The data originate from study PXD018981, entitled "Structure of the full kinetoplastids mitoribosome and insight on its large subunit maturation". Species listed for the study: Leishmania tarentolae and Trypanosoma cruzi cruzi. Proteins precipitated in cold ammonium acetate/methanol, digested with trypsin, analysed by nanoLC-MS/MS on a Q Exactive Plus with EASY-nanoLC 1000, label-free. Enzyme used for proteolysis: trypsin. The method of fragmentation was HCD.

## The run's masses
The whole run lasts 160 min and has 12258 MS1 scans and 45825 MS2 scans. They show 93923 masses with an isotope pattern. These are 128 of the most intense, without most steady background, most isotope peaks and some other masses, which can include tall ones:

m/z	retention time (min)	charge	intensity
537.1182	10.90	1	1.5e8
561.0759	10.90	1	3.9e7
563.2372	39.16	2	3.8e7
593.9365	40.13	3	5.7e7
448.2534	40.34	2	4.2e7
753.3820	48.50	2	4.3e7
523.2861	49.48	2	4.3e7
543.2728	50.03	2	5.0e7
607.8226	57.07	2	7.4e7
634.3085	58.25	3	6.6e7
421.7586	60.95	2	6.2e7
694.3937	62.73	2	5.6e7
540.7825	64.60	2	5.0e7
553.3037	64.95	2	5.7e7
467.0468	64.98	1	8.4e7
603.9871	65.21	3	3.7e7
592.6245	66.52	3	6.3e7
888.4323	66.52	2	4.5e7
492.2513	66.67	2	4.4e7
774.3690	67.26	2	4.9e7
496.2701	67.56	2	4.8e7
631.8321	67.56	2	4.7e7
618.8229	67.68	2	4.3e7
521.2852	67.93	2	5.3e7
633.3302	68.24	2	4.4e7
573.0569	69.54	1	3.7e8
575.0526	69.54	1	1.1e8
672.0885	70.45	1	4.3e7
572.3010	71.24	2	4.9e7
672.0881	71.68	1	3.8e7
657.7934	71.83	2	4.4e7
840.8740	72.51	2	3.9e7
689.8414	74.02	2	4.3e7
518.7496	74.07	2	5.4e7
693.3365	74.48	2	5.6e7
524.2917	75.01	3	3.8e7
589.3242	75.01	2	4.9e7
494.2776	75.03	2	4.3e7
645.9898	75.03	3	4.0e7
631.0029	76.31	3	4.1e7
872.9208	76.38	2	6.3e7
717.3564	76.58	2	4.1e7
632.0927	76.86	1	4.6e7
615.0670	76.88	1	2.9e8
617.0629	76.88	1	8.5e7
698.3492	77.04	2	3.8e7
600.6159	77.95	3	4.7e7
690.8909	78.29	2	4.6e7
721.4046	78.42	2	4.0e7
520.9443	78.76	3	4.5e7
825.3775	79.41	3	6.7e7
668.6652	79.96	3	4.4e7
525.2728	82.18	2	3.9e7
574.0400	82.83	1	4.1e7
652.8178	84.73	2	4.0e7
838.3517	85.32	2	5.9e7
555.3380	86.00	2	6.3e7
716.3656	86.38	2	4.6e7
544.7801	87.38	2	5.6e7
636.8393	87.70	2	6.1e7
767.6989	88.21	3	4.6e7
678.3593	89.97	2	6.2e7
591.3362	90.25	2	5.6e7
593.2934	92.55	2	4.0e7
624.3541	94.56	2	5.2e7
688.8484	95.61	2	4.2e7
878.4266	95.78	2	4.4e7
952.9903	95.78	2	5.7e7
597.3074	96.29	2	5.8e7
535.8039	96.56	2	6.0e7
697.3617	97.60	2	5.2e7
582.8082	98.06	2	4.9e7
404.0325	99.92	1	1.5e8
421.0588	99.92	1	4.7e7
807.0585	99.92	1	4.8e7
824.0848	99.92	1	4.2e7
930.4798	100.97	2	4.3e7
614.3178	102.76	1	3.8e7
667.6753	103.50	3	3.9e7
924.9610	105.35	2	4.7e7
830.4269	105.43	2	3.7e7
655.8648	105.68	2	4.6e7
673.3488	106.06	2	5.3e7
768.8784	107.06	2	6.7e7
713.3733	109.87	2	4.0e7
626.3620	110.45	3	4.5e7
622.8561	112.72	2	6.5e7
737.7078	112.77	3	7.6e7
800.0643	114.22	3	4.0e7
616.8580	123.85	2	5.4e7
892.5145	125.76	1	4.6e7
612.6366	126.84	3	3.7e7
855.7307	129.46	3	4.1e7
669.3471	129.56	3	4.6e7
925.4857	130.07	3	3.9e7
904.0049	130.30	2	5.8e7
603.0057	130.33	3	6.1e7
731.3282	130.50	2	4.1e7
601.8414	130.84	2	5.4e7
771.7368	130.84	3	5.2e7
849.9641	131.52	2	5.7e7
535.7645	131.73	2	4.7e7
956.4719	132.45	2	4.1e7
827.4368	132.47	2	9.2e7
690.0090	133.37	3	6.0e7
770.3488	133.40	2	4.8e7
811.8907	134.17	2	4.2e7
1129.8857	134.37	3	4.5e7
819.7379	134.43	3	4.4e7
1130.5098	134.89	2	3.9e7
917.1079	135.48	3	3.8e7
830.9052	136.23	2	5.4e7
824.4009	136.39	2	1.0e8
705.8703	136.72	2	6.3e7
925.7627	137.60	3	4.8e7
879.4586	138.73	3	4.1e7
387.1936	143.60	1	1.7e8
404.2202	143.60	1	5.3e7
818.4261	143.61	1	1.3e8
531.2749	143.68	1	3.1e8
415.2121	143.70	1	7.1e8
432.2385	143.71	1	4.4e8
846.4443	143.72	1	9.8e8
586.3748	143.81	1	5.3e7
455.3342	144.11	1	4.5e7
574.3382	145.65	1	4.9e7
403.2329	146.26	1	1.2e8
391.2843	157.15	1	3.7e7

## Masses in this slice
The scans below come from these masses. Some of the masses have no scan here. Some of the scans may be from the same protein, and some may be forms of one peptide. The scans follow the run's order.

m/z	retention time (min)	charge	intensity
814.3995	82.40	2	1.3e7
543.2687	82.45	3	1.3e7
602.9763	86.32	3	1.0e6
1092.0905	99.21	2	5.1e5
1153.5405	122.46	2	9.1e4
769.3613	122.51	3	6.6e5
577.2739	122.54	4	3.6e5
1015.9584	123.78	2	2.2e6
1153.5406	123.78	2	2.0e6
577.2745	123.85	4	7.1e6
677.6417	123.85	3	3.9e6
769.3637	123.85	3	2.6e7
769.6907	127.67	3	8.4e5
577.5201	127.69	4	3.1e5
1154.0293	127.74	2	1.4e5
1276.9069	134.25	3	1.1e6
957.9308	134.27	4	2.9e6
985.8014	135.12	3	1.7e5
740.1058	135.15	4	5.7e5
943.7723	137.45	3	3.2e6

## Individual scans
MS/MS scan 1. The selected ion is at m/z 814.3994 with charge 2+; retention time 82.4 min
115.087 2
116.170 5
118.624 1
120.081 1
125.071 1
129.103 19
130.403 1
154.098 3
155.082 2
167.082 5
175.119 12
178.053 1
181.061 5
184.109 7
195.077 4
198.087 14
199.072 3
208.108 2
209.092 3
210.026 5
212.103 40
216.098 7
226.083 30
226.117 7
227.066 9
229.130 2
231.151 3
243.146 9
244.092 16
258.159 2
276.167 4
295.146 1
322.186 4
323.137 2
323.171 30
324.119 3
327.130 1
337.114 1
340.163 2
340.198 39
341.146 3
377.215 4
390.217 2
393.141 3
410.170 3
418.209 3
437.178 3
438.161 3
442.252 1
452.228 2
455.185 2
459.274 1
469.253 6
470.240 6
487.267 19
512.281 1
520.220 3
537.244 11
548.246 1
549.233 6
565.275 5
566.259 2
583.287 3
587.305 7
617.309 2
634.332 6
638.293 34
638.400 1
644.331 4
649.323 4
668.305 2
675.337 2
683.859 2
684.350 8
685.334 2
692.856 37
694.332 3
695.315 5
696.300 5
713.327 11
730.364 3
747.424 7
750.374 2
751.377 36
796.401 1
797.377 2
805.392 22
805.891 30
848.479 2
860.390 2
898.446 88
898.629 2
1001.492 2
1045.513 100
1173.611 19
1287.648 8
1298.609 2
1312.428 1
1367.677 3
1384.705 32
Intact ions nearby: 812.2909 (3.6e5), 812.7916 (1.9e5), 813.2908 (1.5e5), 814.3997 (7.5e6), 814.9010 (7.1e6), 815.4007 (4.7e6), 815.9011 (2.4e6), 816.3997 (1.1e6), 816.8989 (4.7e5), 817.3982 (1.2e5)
Peptide: QDPNKFFITC[Carbamidomethyl]TTR (0.99)
Annotation:
- 175.119: y1
- 276.167: y2
- 377.215: y3
- 537.244: y4
- 638.293: y5
- 751.377: y6
- 898.446: y7
- 1045.513: y8
- 1173.611: y9
- 587.305: y9++
- 1287.648: y10
- 644.331: y10++
- 1384.705: y11
- 692.856: y11++
- 750.374: y12++
- 244.092: b2
- 341.146: b3
- 455.185: b4
- 583.287: b5
- 258.159: y2-H2O
- 520.220: y4-NH3
- 1367.677: y11-NH3
- 684.350: y11-NH3++
- 226.083: b2-H2O
- 227.066: b2-NH3
- 323.137: b3-H2O
- 324.119: b3-NH3
- 437.178: b4-H2O
- 438.161: b4-NH3
- 565.275: b5-H2O
- 566.259: b5-NH3
- 713.327: b6-NH3
- 860.390: b7-NH3
- 668.305: b11-NH3++
- 216.098: a2
- 805.392: precursor-H2O++
- 805.891: precursor-NH3++
- 184.109: internal PN-CO
- 212.103: internal PN
- 243.146: internal NK
- 295.146: internal FF
- 327.130: internal DPN
- 340.198: internal PNK
- 487.267: internal PNKF
- 634.332: internal PNKFF
- 747.424: internal PNKFFI
- 120.081: Imm-F

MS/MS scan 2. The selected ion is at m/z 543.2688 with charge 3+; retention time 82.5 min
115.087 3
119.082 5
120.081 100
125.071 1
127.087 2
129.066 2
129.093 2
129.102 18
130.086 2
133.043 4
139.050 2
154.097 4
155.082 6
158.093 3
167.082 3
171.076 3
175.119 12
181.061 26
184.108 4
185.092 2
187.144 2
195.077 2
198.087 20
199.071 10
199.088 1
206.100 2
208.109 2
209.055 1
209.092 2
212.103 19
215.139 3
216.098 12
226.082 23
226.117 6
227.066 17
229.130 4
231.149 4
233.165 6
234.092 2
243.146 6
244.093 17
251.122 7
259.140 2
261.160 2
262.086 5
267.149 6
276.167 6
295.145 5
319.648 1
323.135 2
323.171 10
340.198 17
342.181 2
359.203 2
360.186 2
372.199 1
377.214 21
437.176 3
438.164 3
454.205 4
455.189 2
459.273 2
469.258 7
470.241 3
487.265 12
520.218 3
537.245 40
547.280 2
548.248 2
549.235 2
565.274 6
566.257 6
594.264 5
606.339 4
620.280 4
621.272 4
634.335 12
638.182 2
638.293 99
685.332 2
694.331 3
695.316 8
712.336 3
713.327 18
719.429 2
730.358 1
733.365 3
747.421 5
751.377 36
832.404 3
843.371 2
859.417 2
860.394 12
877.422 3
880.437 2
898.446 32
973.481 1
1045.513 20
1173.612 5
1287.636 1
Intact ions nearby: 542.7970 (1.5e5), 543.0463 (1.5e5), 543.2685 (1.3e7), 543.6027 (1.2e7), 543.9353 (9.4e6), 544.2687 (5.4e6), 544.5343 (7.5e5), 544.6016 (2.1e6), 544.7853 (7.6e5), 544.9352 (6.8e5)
Same neutral mass as scan 1, at another charge and at about the same time. The peaks in common include scan 1's y2, y3, y4, y5, y6, y7, y8 and y9.
Peptide: QDPNKFFITC[Carbamidomethyl]TTR (0.99)
Annotation:
- 175.119: y1
- 276.167: y2
- 377.214: y3
- 537.245: y4
- 638.293: y5
- 319.648: y5++
- 751.377: y6
- 898.446: y7
- 1045.513: y8
- 1173.612: y9
- 244.093: b2
- 455.189: b4
- 730.358: b6
- 877.422: b7
- 158.093: y1-NH3
- 259.140: y2-NH3
- 359.203: y3-H2O
- 360.186: y3-NH3
- 520.218: y4-NH3
- 620.280: y5-H2O
- 621.272: y5-NH3
- 733.365: y6-H2O
- 880.437: y7-H2O
- 226.082: b2-H2O
- 227.066: b2-NH3
- 323.135: b3-H2O
- 437.176: b4-H2O
- 438.164: b4-NH3
- 565.274: b5-H2O
- 566.257: b5-NH3
- 712.336: b6-H2O
- 713.327: b6-NH3
- 859.417: b7-H2O
- 860.394: b7-NH3
- 973.481: b8-NH3
- 216.098: a2
- 184.108: internal PN-CO
- 187.144: internal IT-CO
- 212.103: internal PN
- 215.139: internal IT
- 233.165: internal FI-CO
- 234.092: internal TC[Carbamidomethyl]-CO
- 243.146: internal NK
- 261.160: internal FI
- 262.086: internal TC[Carbamidomethyl]
- 267.149: internal FF-CO
- 295.145: internal FF
- 340.198: internal PNK
- 487.265: internal PNKF
- 634.335: internal PNKFF
- 747.421: internal PNKFFI
- 120.081: Imm-F
- 133.043: Imm-C(cam)

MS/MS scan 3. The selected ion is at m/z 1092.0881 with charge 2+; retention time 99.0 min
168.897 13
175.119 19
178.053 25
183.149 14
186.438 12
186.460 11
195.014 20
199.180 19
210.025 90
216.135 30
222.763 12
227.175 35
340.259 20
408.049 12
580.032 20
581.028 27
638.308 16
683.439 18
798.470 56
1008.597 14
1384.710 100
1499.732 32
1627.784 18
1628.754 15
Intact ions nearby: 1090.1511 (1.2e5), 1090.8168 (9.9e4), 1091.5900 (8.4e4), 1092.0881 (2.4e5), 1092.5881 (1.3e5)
Peptide: LILSKQDPNKFFITC[Carbamidomethyl]TTR picked at isotope +1 (0.90)
Annotation:
- 175.119: y1
- 1384.710: y11
- 1499.732: y12
- 1627.784: y13
- 227.175: b2
- 340.259: b3
- 683.439: b6
- 798.470: b7
- 199.180: a2
- 216.135: internal SK

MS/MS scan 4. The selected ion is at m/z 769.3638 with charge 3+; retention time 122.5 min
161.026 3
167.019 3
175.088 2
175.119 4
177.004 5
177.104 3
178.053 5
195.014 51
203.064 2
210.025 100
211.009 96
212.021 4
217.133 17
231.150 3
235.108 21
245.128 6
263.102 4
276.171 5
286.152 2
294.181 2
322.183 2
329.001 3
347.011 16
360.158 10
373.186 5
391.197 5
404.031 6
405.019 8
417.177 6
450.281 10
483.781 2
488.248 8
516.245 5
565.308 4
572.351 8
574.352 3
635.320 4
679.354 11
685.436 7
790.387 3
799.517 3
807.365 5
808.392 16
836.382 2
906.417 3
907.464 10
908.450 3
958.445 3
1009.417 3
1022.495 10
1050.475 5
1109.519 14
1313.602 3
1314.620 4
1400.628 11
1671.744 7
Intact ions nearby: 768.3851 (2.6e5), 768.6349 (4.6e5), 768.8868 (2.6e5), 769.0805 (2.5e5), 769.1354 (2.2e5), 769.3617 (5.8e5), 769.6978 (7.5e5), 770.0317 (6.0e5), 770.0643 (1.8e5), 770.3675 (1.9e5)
Peptide: DFKPFDGVSGFSDVENDRFK (0.99)
Annotation:
- 294.181: y2
- 450.281: y3
- 565.308: y4
- 679.354: y5
- 808.392: y6
- 907.464: y7
- 1022.495: y8
- 1109.519: y9
- 1313.602: y11
- 1400.628: y12
- 1671.744: y15
- 836.382: y15++
- 958.445: y17++
- 263.102: b2
- 391.197: b3
- 488.248: b4
- 635.320: b5
- 807.365: b7
- 1050.475: b10
- 276.171: y2-H2O
- 217.133: y3-NH3++
- 790.387: y6-H2O
- 373.186: b3-H2O
- 235.108: a2
- 360.158: internal PFD
- 417.177: internal PFDG
- 516.245: internal PFDGV

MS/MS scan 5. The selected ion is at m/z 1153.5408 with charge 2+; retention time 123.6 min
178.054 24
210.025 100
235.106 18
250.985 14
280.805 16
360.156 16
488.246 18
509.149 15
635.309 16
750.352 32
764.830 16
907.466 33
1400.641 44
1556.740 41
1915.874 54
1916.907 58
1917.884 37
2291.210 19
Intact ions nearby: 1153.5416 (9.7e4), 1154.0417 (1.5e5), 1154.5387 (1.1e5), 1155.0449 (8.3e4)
The same neutral mass as scan 4, in a different charge state. The peaks in common include that scan's b4, b5, y7 and y12.
Peptide: DFKPFDGVSGFSDVENDRFK (0.90)
Annotation:
- 907.466: y7
- 1400.641: y12
- 1556.740: y14
- 1915.874: y17
- 488.246: b4
- 635.309: b5
- 750.352: b6
- 235.106: a2
- 360.156: internal PFD

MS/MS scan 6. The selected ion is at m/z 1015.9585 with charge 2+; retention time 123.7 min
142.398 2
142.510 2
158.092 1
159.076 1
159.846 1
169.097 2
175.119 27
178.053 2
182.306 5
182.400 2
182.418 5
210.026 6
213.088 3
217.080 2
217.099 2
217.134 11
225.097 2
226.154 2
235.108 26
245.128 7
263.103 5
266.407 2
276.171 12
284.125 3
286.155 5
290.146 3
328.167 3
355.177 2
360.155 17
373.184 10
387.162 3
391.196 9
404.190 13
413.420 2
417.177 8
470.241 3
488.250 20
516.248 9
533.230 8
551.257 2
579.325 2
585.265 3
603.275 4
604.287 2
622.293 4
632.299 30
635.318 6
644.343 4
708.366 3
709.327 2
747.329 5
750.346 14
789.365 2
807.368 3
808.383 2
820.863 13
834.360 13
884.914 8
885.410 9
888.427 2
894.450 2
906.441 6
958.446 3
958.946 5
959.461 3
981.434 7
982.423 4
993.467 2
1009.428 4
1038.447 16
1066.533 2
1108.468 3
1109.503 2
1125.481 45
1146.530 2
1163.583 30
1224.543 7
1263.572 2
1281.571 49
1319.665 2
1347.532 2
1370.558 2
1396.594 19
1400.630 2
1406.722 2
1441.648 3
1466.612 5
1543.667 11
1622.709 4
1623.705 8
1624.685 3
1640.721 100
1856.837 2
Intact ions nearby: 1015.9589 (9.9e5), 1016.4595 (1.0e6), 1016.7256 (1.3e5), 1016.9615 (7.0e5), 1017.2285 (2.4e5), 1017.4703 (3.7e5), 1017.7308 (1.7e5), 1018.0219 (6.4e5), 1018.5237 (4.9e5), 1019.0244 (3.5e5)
Relative to scan 5, this peptide measures about 275.16 Da lighter. Recurring here: that scan's b4, b5 and b6. Moved by the same mass: scan 5's y7 to 632.299 (y5 here), y12 to 1125.481 (y10 here), y14 to 1281.571 (y12 here), y17 to 1640.721 (y15 here).
Peptide: DFKPFDGVSGFSDVENDR (0.99)
Annotation:
- 175.119: y1
- 290.146: y2
- 404.190: y3
- 533.230: y4
- 632.299: y5
- 747.329: y6
- 834.360: y7
- 981.434: y8
- 1038.447: y9
- 1125.481: y10
- 1224.543: y11
- 1281.571: y12
- 1396.594: y13
- 1543.667: y14
- 1640.721: y15
- 820.863: y15++
- 884.914: y16++
- 958.446: y17++
- 263.103: b2
- 391.196: b3
- 488.250: b4
- 635.318: b5
- 750.346: b6
- 807.368: b7
- 906.441: b8
- 993.467: b9
- 158.092: y1-NH3
- 387.162: y3-NH3
- 1263.572: y12-H2O
- 1622.709: y15-H2O
- 1623.705: y15-NH3
- 373.184: b3-H2O
- 470.241: b4-H2O
- 789.365: b7-H2O
- 888.427: b8-H2O
- 235.108: a2
- 217.134: internal PF-CO
- 226.154: internal KP
- 245.128: internal PF
- 276.171: internal FK
- 360.155: internal PFD
- 417.177: internal PFDG
- 516.248: internal PFDGV
- 603.275: internal PFDGVS
- 885.410: y16++ 13C
- 958.946: y17++ 13C

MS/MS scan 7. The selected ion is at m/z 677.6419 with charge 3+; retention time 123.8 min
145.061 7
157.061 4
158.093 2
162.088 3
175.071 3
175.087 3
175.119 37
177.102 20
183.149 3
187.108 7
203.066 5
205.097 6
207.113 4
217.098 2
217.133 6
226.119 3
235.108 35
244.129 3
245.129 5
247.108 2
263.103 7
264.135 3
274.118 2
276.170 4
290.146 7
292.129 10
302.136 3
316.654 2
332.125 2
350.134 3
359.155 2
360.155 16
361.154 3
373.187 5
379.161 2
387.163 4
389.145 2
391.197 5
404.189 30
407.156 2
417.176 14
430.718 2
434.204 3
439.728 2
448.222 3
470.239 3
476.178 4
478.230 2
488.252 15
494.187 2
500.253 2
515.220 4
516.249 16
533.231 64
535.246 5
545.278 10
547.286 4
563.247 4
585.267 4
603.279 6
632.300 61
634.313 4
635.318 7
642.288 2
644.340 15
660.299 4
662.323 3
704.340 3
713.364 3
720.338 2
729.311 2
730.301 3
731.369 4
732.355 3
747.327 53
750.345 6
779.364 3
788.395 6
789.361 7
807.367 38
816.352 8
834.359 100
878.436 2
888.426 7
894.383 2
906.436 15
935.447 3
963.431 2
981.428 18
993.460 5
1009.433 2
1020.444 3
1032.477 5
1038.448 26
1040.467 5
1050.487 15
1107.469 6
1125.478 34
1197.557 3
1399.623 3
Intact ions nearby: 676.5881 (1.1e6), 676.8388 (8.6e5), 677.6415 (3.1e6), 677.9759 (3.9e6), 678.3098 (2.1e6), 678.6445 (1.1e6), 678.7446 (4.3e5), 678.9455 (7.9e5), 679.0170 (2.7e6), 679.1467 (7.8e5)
The same neutral mass as scan 6, at another charge and at about the same time. The peaks in common include scan 6's y3, y4, y5, y6, y7, y8, y9 and y10.
Peptide: DFKPFDGVSGFSDVENDR (0.99)
Annotation:
- 175.119: y1
- 290.146: y2
- 404.189: y3
- 533.231: y4
- 632.300: y5
- 316.654: y5++
- 747.327: y6
- 834.359: y7
- 981.428: y8
- 1038.448: y9
- 1125.478: y10
- 563.247: y10++
- 263.103: b2
- 391.197: b3
- 488.252: b4
- 635.318: b5
- 750.345: b6
- 807.367: b7
- 906.436: b8
- 993.460: b9
- 1050.487: b10
- 1197.557: b11
- 1399.623: b13
- 158.093: y1-NH3
- 387.163: y3-NH3
- 515.220: y4-H2O
- 729.311: y6-H2O
- 730.301: y6-NH3
- 816.352: y7-H2O
- 1020.444: y9-H2O
- 1107.469: y10-H2O
- 373.187: b3-H2O
- 470.239: b4-H2O
- 789.361: b7-H2O
- 888.426: b8-H2O
- 1032.477: b10-H2O
- 235.108: a2
- 878.436: a8
- 145.061: internal SG
- 175.071: internal SD-CO
- 177.102: internal GF-CO
- 187.108: internal VS
- 203.066: internal SD
- 205.097: internal GF
- 217.133: internal PF-CO
- 226.119: internal GVS-H2O
- 244.129: internal GVS
- 245.129: internal PF
- 274.118: internal SGF-H2O
- 276.170: internal FK
- 292.129: internal SGF
- 302.136: internal SDV
- 332.125: internal FSD-H2O
- 350.134: internal FSD
- 359.155: internal DGVS
- 360.155: internal PFD
- 379.161: internal SGFS
- 407.156: internal GFSD
- 417.176: internal PFDG
- 603.279: internal PFDGVS

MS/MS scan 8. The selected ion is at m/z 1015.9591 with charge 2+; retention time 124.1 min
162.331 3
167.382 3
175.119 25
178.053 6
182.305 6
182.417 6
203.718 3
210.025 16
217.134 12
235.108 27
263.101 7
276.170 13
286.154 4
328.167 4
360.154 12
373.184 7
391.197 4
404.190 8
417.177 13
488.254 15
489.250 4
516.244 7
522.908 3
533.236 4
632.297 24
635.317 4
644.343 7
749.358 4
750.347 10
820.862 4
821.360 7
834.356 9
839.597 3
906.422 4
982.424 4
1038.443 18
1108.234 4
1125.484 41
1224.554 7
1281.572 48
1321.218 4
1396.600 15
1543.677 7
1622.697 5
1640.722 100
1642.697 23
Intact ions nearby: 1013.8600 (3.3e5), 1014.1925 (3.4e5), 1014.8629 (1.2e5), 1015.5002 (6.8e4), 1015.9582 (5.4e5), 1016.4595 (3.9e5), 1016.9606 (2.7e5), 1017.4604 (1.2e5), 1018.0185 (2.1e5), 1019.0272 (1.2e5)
Same neutral mass as scan 7, in a different charge state and at about the same time. Shared peaks include scan 7's b8, y1, y3, y4, y5, y7, y9 and y10.
Peptide: DFKPFDGVSGFSDVENDR (0.99)
Annotation:
- 175.119: y1
- 404.190: y3
- 533.236: y4
- 632.297: y5
- 834.356: y7
- 1038.443: y9
- 1125.484: y10
- 1224.554: y11
- 1281.572: y12
- 1396.600: y13
- 1543.677: y14
- 1640.722: y15
- 820.862: y15++
- 263.101: b2
- 391.197: b3
- 488.254: b4
- 635.317: b5
- 750.347: b6
- 906.422: b8
- 1622.697: y15-H2O
- 373.184: b3-H2O
- 235.108: a2
- 276.170: internal FK
- 360.154: internal PFD
- 417.177: internal PFDG
- 516.244: internal PFDGV
- 821.360: y15++ 13C

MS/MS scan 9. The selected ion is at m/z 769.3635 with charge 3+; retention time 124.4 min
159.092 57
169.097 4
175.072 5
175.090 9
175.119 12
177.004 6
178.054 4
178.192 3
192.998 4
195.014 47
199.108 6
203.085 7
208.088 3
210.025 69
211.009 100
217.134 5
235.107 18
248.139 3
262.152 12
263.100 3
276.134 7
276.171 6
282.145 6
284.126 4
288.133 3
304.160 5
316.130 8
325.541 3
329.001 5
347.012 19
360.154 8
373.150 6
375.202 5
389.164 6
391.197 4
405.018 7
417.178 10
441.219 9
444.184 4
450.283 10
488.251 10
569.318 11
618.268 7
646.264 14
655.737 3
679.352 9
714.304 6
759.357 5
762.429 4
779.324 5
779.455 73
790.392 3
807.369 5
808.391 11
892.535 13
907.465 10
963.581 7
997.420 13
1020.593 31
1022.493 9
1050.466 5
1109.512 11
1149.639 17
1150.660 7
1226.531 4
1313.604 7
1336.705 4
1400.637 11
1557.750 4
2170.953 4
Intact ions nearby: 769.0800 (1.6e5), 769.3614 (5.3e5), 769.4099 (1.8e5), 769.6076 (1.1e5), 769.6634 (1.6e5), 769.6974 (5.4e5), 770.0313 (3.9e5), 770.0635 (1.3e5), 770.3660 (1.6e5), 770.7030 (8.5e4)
The same precursor as scan 4, but 2 min later. The peaks in common include scan 4's y3, y5, y6, y7, y8, y9, y11 and y12.
Peptide: DFKPFDGVSGFSDVENDRFK (0.99)
Annotation:
- 450.283: y3
- 679.352: y5
- 808.391: y6
- 907.465: y7
- 1022.493: y8
- 1109.512: y9
- 1313.604: y11
- 1400.637: y12
- 263.100: b2
- 391.197: b3
- 488.251: b4
- 807.369: b7
- 276.171: y2-H2O
- 217.134: y3-NH3++
- 790.392: y6-H2O
- 235.107: a2

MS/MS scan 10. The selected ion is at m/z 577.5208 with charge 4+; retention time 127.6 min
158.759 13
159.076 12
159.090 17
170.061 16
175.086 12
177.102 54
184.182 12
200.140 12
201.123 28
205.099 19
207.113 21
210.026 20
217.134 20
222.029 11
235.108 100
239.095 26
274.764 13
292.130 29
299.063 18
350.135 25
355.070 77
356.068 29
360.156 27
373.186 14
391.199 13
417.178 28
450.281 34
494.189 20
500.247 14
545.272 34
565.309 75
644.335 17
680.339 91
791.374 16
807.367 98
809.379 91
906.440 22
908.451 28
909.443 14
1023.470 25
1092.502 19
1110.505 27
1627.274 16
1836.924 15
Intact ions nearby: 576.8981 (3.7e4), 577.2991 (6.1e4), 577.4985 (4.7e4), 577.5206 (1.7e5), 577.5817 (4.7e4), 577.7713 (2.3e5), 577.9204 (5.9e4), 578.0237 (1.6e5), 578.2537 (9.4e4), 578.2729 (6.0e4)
Against scan 4, this peptide measures about 0.98 Da heavier. Shared peaks include scan 4's b3, b7, y3 and y4. Moved by the same mass: that scan's y5 to 680.339, y6 to 809.379, y7 to 908.451, y8 to 1023.470, y9 to 1110.505.
Peptide: DFKPFDGVSGFSDVEN[Deamidated]DRFK (0.99)
Annotation:
- 450.281: y3
- 565.309: y4
- 680.339: y5
- 809.379: y6
- 908.451: y7
- 1023.470: y8
- 1110.505: y9
- 391.199: b3
- 807.367: b7
- 906.440: b8
- 217.134: y3-NH3++
- 791.374: y6-H2O
- 1092.502: y9-H2O
- 373.186: b3-H2O
- 235.108: a2
- 177.102: internal GF-CO
- 205.099: internal GF
- 292.130: internal SGF
- 350.135: internal FSD
- 360.156: internal PFD
- 417.178: internal PFDG

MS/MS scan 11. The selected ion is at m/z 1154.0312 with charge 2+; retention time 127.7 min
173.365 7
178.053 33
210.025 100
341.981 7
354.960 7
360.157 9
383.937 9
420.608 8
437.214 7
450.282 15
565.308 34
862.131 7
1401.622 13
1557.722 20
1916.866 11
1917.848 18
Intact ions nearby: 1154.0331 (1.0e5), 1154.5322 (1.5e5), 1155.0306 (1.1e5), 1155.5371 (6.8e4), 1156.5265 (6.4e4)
Relative to scan 4, this peptide measures about 0.98 Da heavier. The peaks in common include scan 4's y3 and y4. Shifted by that mass: scan 4's y12 to 1401.622.
Peptide: DFKPFDGVSGFSDVEN[Deamidated]DRFK (0.90)
Annotation:
- 450.282: y3
- 565.308: y4
- 1401.622: y12
- 1557.722: y14
- 1916.866: y17
- 360.157: internal PFD

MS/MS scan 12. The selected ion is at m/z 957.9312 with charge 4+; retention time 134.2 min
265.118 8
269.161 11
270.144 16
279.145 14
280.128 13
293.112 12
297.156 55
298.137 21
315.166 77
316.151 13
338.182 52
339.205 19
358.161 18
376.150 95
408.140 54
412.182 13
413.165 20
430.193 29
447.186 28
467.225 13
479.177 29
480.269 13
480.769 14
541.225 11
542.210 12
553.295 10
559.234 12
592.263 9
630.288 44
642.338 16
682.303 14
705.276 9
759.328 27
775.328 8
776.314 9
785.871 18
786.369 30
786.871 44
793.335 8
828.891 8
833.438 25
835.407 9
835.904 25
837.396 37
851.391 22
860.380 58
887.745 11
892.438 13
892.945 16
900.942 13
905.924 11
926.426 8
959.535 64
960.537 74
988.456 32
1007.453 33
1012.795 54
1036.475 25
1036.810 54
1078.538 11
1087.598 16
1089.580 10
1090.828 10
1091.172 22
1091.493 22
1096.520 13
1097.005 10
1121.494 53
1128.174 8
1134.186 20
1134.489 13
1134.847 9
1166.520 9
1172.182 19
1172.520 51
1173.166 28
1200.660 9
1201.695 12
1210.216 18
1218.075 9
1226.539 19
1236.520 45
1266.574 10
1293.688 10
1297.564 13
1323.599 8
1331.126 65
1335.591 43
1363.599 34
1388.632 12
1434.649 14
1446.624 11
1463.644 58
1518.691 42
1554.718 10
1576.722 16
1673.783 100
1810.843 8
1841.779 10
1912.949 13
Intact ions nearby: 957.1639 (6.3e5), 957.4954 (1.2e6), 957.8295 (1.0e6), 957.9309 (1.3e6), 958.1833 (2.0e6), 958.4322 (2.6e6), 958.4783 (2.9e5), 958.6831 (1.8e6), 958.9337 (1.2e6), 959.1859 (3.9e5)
Peptide: NSLDEYAPYDPEKDSFFHPIQVDNFTEYEYR (0.99)
Annotation:
- 338.182: y2
- 467.225: y3
- 630.288: y4
- 759.328: y5
- 860.380: y6
- 1007.453: y7
- 1121.494: y8
- 1236.520: y9
- 1335.591: y10
- 1463.644: y11
- 1576.722: y12
- 1673.783: y13
- 837.396: y13++
- 1810.843: y14
- 905.924: y14++
- 1218.075: y19++
- 1331.126: y21++
- 887.745: y21+++
- 1388.632: y22++
- 1518.691: y24++
- 1012.795: y24+++
- 1036.475: y25+++
- 1090.828: y26+++
- 1172.182: y28+++
- 315.166: b3
- 430.193: b4
- 559.234: b5
- 793.335: b7
- 1446.624: y11-NH3
- 297.156: b3-H2O
- 298.137: b3-NH3
- 412.182: b4-H2O
- 413.165: b4-NH3
- 541.225: b5-H2O
- 542.210: b5-NH3
- 705.276: b6-NH3
- 775.328: b7-H2O
- 776.314: b7-NH3
- 265.118: internal EY-CO
- 293.112: internal EY
- 316.151: internal SLD
- 339.205: internal PIQ
- 358.161: internal LDE
- 376.150: internal PYD
- 408.140: internal DEY
- 447.186: internal APYD
- 479.177: internal DEYA
- 553.295: internal PIQVD
- 1036.810: y25+++ 13C
- 1172.520: y28+++ 13C

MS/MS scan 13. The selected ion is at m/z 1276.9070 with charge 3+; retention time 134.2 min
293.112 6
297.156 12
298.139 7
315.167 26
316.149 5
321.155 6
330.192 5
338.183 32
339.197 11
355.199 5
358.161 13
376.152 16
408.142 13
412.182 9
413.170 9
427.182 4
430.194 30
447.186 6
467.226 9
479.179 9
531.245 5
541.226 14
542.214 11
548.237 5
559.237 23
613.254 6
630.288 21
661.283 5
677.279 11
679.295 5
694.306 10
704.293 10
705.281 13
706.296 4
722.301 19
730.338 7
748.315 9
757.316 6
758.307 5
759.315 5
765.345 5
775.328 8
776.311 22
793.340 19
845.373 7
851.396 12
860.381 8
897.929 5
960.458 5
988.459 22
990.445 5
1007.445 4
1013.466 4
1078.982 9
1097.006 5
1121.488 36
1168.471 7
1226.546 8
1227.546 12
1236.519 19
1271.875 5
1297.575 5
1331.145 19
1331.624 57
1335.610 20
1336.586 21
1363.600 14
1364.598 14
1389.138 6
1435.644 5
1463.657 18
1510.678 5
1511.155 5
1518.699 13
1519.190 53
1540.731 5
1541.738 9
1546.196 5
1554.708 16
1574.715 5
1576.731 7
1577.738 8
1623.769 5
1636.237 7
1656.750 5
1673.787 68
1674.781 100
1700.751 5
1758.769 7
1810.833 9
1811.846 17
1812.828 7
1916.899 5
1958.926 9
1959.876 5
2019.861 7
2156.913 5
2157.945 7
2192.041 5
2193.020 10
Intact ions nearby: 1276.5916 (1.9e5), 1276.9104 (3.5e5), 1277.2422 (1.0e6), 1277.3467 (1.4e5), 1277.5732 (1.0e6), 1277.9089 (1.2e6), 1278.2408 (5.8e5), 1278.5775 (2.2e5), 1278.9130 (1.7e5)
The same neutral mass as scan 12, in a different charge state and at about the same time. Shared peaks include that scan's y7, y8, y9, y11, y12, y13, y14 and y24++.
Peptide: NSLDEYAPYDPEKDSFFHPIQVDNFTEYEYR (0.99)
Annotation:
- 338.183: y2
- 467.226: y3
- 630.288: y4
- 860.381: y6
- 1007.445: y7
- 1121.488: y8
- 1236.519: y9
- 1463.657: y11
- 1576.731: y12
- 1673.787: y13
- 1810.833: y14
- 2192.041: y17
- 1518.699: y24++
- 315.167: b3
- 430.194: b4
- 559.237: b5
- 722.301: b6
- 793.340: b7
- 1168.471: b10
- 321.155: y2-NH3
- 613.254: y4-NH3
- 1656.750: y13-NH3
- 297.156: b3-H2O
- 298.139: b3-NH3
- 412.182: b4-H2O
- 413.170: b4-NH3
- 541.226: b5-H2O
- 542.214: b5-NH3
- 704.293: b6-H2O
- 705.281: b6-NH3
- 775.328: b7-H2O
- 776.311: b7-NH3
- 531.245: a5
- 694.306: a6
- 765.345: a7
- 293.112: internal EY
- 316.149: internal SLD
- 355.199: internal PEK
- 358.161: internal LDE
- 376.152: internal PYD
- 408.142: internal DEY
- 447.186: internal APYD
- 479.179: internal DEYA
- 730.338: internal PYDPEK
- 1577.738: y12 13C
- 1674.781: y13 13C
- 1811.846: y14 13C

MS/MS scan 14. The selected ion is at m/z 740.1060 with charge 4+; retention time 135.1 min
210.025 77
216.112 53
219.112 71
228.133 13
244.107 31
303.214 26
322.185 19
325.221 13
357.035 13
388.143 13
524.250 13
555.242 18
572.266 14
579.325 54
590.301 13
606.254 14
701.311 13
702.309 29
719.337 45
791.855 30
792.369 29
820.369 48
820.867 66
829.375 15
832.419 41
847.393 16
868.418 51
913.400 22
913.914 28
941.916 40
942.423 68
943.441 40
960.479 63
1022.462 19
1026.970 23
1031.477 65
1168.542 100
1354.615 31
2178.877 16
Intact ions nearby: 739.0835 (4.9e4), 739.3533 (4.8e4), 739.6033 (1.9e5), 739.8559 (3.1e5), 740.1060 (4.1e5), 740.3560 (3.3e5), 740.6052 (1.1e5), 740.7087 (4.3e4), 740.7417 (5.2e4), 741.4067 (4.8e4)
Peptide: FAINSGELAGLGWGPMWHYSSDFERK picked at isotope +2 (0.99)
Annotation:
- 303.214: y2
- 579.325: y4
- 868.418: y7
- 1031.477: y8
- 1168.542: y9
- 1354.615: y10
- 791.855: y12++
- 820.369: y13++
- 913.400: y14++
- 941.916: y15++
- 1026.970: y17++
- 219.112: b2
- 590.301: b6
- 719.337: b7
- 832.419: b8
- 960.479: b10
- 702.309: b7-NH3
- 943.441: b10-NH3
- 216.112: internal GW-CO
- 228.133: internal IN
- 244.107: internal GW
- 388.143: internal NSGE
- 820.867: y13++ 13C
- 942.423: y15++ 13C

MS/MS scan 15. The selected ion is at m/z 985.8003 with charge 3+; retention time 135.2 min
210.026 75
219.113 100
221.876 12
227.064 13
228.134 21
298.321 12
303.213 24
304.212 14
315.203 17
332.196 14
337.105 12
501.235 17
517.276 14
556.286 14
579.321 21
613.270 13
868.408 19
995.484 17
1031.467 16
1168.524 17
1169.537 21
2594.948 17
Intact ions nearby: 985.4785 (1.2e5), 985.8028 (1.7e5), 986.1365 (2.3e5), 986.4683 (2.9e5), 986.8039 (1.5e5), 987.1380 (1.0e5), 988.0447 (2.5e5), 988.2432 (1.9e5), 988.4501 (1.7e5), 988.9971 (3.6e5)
Peptide: FAINSGELAGLGWGPMWHYSSDFERK (0.90)
Annotation:
- 303.213: y2
- 579.321: y4
- 868.408: y7
- 1031.467: y8
- 1168.524: y9
- 219.113: b2
- 332.196: b3
- 228.134: internal IN
- 1169.537: y9 13C

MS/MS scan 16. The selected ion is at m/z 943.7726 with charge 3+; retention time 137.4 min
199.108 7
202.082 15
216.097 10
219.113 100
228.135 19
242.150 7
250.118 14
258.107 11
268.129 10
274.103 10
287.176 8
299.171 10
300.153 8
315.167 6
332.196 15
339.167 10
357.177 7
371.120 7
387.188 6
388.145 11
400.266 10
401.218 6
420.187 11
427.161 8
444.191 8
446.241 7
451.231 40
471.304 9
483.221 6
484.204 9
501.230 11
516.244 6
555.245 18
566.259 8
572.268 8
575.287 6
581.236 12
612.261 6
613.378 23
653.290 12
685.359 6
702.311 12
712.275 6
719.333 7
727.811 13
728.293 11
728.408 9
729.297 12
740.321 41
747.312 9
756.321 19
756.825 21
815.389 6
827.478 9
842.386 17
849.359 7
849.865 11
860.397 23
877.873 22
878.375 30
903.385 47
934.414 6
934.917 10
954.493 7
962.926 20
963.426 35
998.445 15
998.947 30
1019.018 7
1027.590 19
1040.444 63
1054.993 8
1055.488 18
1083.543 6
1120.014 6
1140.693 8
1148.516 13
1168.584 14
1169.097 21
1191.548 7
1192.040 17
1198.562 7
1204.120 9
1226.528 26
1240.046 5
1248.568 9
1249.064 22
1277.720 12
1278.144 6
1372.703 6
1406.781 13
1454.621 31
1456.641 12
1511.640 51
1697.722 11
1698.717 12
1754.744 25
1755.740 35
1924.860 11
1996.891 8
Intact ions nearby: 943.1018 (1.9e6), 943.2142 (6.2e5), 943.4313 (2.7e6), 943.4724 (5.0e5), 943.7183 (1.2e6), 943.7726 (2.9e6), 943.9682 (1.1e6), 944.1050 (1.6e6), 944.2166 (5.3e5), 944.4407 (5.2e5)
Peptide: FAINSGELAGLGWGPMWHYSSDFER picked at isotope +2 (0.99)
Annotation:
- 451.231: y3
- 566.259: y4
- 653.290: y5
- 740.321: y6
- 903.385: y7
- 1040.444: y8
- 1226.528: y9
- 1454.621: y11
- 727.811: y11++
- 1511.640: y12
- 756.321: y12++
- 1697.722: y13
- 849.359: y13++
- 1754.744: y14
- 877.873: y14++
- 934.414: y15++
- 1924.860: y16
- 962.926: y16++
- 998.445: y17++
- 1054.993: y18++
- 1191.548: y21++
- 1248.568: y22++
- 219.113: b2
- 332.196: b3
- 446.241: b4
- 719.333: b7
- 747.312: y12-H2O++
- 1240.046: y22-NH3++
- 516.244: b5-NH3
- 702.311: b7-NH3
- 815.389: b8-NH3
- 202.082: internal NS
- 228.135: internal IN
- 242.150: internal LAG
- 274.103: internal SGE
- 299.171: internal AIN
- 300.153: internal GEL
- 315.167: internal INS
- 387.188: internal SGEL
- 388.145: internal NSGE
- 756.825: y12++ 13C
- 849.865: y13++ 13C
- 878.375: y14++ 13C
- 934.917: y15++ 13C
- 963.426: y16++ 13C
- 998.947: y17++ 13C
- 1055.488: y18++ 13C
- 1192.040: y21++ 13C
- 1249.064: y22++ 13C
- 1698.717: y13 13C
- 1755.740: y14 13C

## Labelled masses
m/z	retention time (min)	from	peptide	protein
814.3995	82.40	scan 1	QDPNKFFITC[Carbamidomethyl]TTR	Small ribosomal subunit protein mS29 (A0A640KGW8)
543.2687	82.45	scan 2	QDPNKFFITC[Carbamidomethyl]TTR	Small ribosomal subunit protein mS29 (A0A640KGW8)
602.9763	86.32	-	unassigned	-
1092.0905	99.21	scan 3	LILSKQDPNKFFITC[Carbamidomethyl]TTR picked at isotope +1	Small ribosomal subunit protein mS29 (A0A640KGW8)
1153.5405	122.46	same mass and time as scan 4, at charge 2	DFKPFDGVSGFSDVENDRFK	Small ribosomal subunit protein mS29 (A0A640KGW8)
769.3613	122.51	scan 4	DFKPFDGVSGFSDVENDRFK	Small ribosomal subunit protein mS29 (A0A640KGW8)
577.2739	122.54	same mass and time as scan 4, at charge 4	DFKPFDGVSGFSDVENDRFK	Small ribosomal subunit protein mS29 (A0A640KGW8)
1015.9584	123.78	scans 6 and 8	DFKPFDGVSGFSDVENDR	Small ribosomal subunit protein mS29 (A0A640KGW8)
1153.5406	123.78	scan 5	DFKPFDGVSGFSDVENDRFK	Small ribosomal subunit protein mS29 (A0A640KGW8)
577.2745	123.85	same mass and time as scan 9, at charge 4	DFKPFDGVSGFSDVENDRFK	Small ribosomal subunit protein mS29 (A0A640KGW8)
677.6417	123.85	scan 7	DFKPFDGVSGFSDVENDR	Small ribosomal subunit protein mS29 (A0A640KGW8)
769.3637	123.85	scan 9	DFKPFDGVSGFSDVENDRFK	Small ribosomal subunit protein mS29 (A0A640KGW8)
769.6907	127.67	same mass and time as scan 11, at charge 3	DFKPFDGVSGFSDVEN[Deamidated]DRFK	Small ribosomal subunit protein mS29 (A0A640KGW8)
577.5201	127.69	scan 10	DFKPFDGVSGFSDVEN[Deamidated]DRFK	Small ribosomal subunit protein mS29 (A0A640KGW8)
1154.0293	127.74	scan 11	DFKPFDGVSGFSDVEN[Deamidated]DRFK	Small ribosomal subunit protein mS29 (A0A640KGW8)
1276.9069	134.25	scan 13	NSLDEYAPYDPEKDSFFHPIQVDNFTEYEYR	Small ribosomal subunit protein mS29 (A0A640KGW8)
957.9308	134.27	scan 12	NSLDEYAPYDPEKDSFFHPIQVDNFTEYEYR	Small ribosomal subunit protein mS29 (A0A640KGW8)
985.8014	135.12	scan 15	FAINSGELAGLGWGPMWHYSSDFERK	Small ribosomal subunit protein mS29 (A0A640KGW8)
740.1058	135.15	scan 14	FAINSGELAGLGWGPMWHYSSDFERK picked at isotope +2	Small ribosomal subunit protein mS29 (A0A640KGW8)
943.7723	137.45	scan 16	FAINSGELAGLGWGPMWHYSSDFER picked at isotope +2	Small ribosomal subunit protein mS29 (A0A640KGW8)

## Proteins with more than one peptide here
- Scans 1, 2, 3, 4, 5, 6, 7, 8, 9, 10, 11, 12, 13, 14, 15 and 16: 7 peptides of Small ribosomal subunit protein mS29 (LtaPh_1200400, A0A640KGW8). These scans cover residues 344-412 and 417-442 of its 500 residues.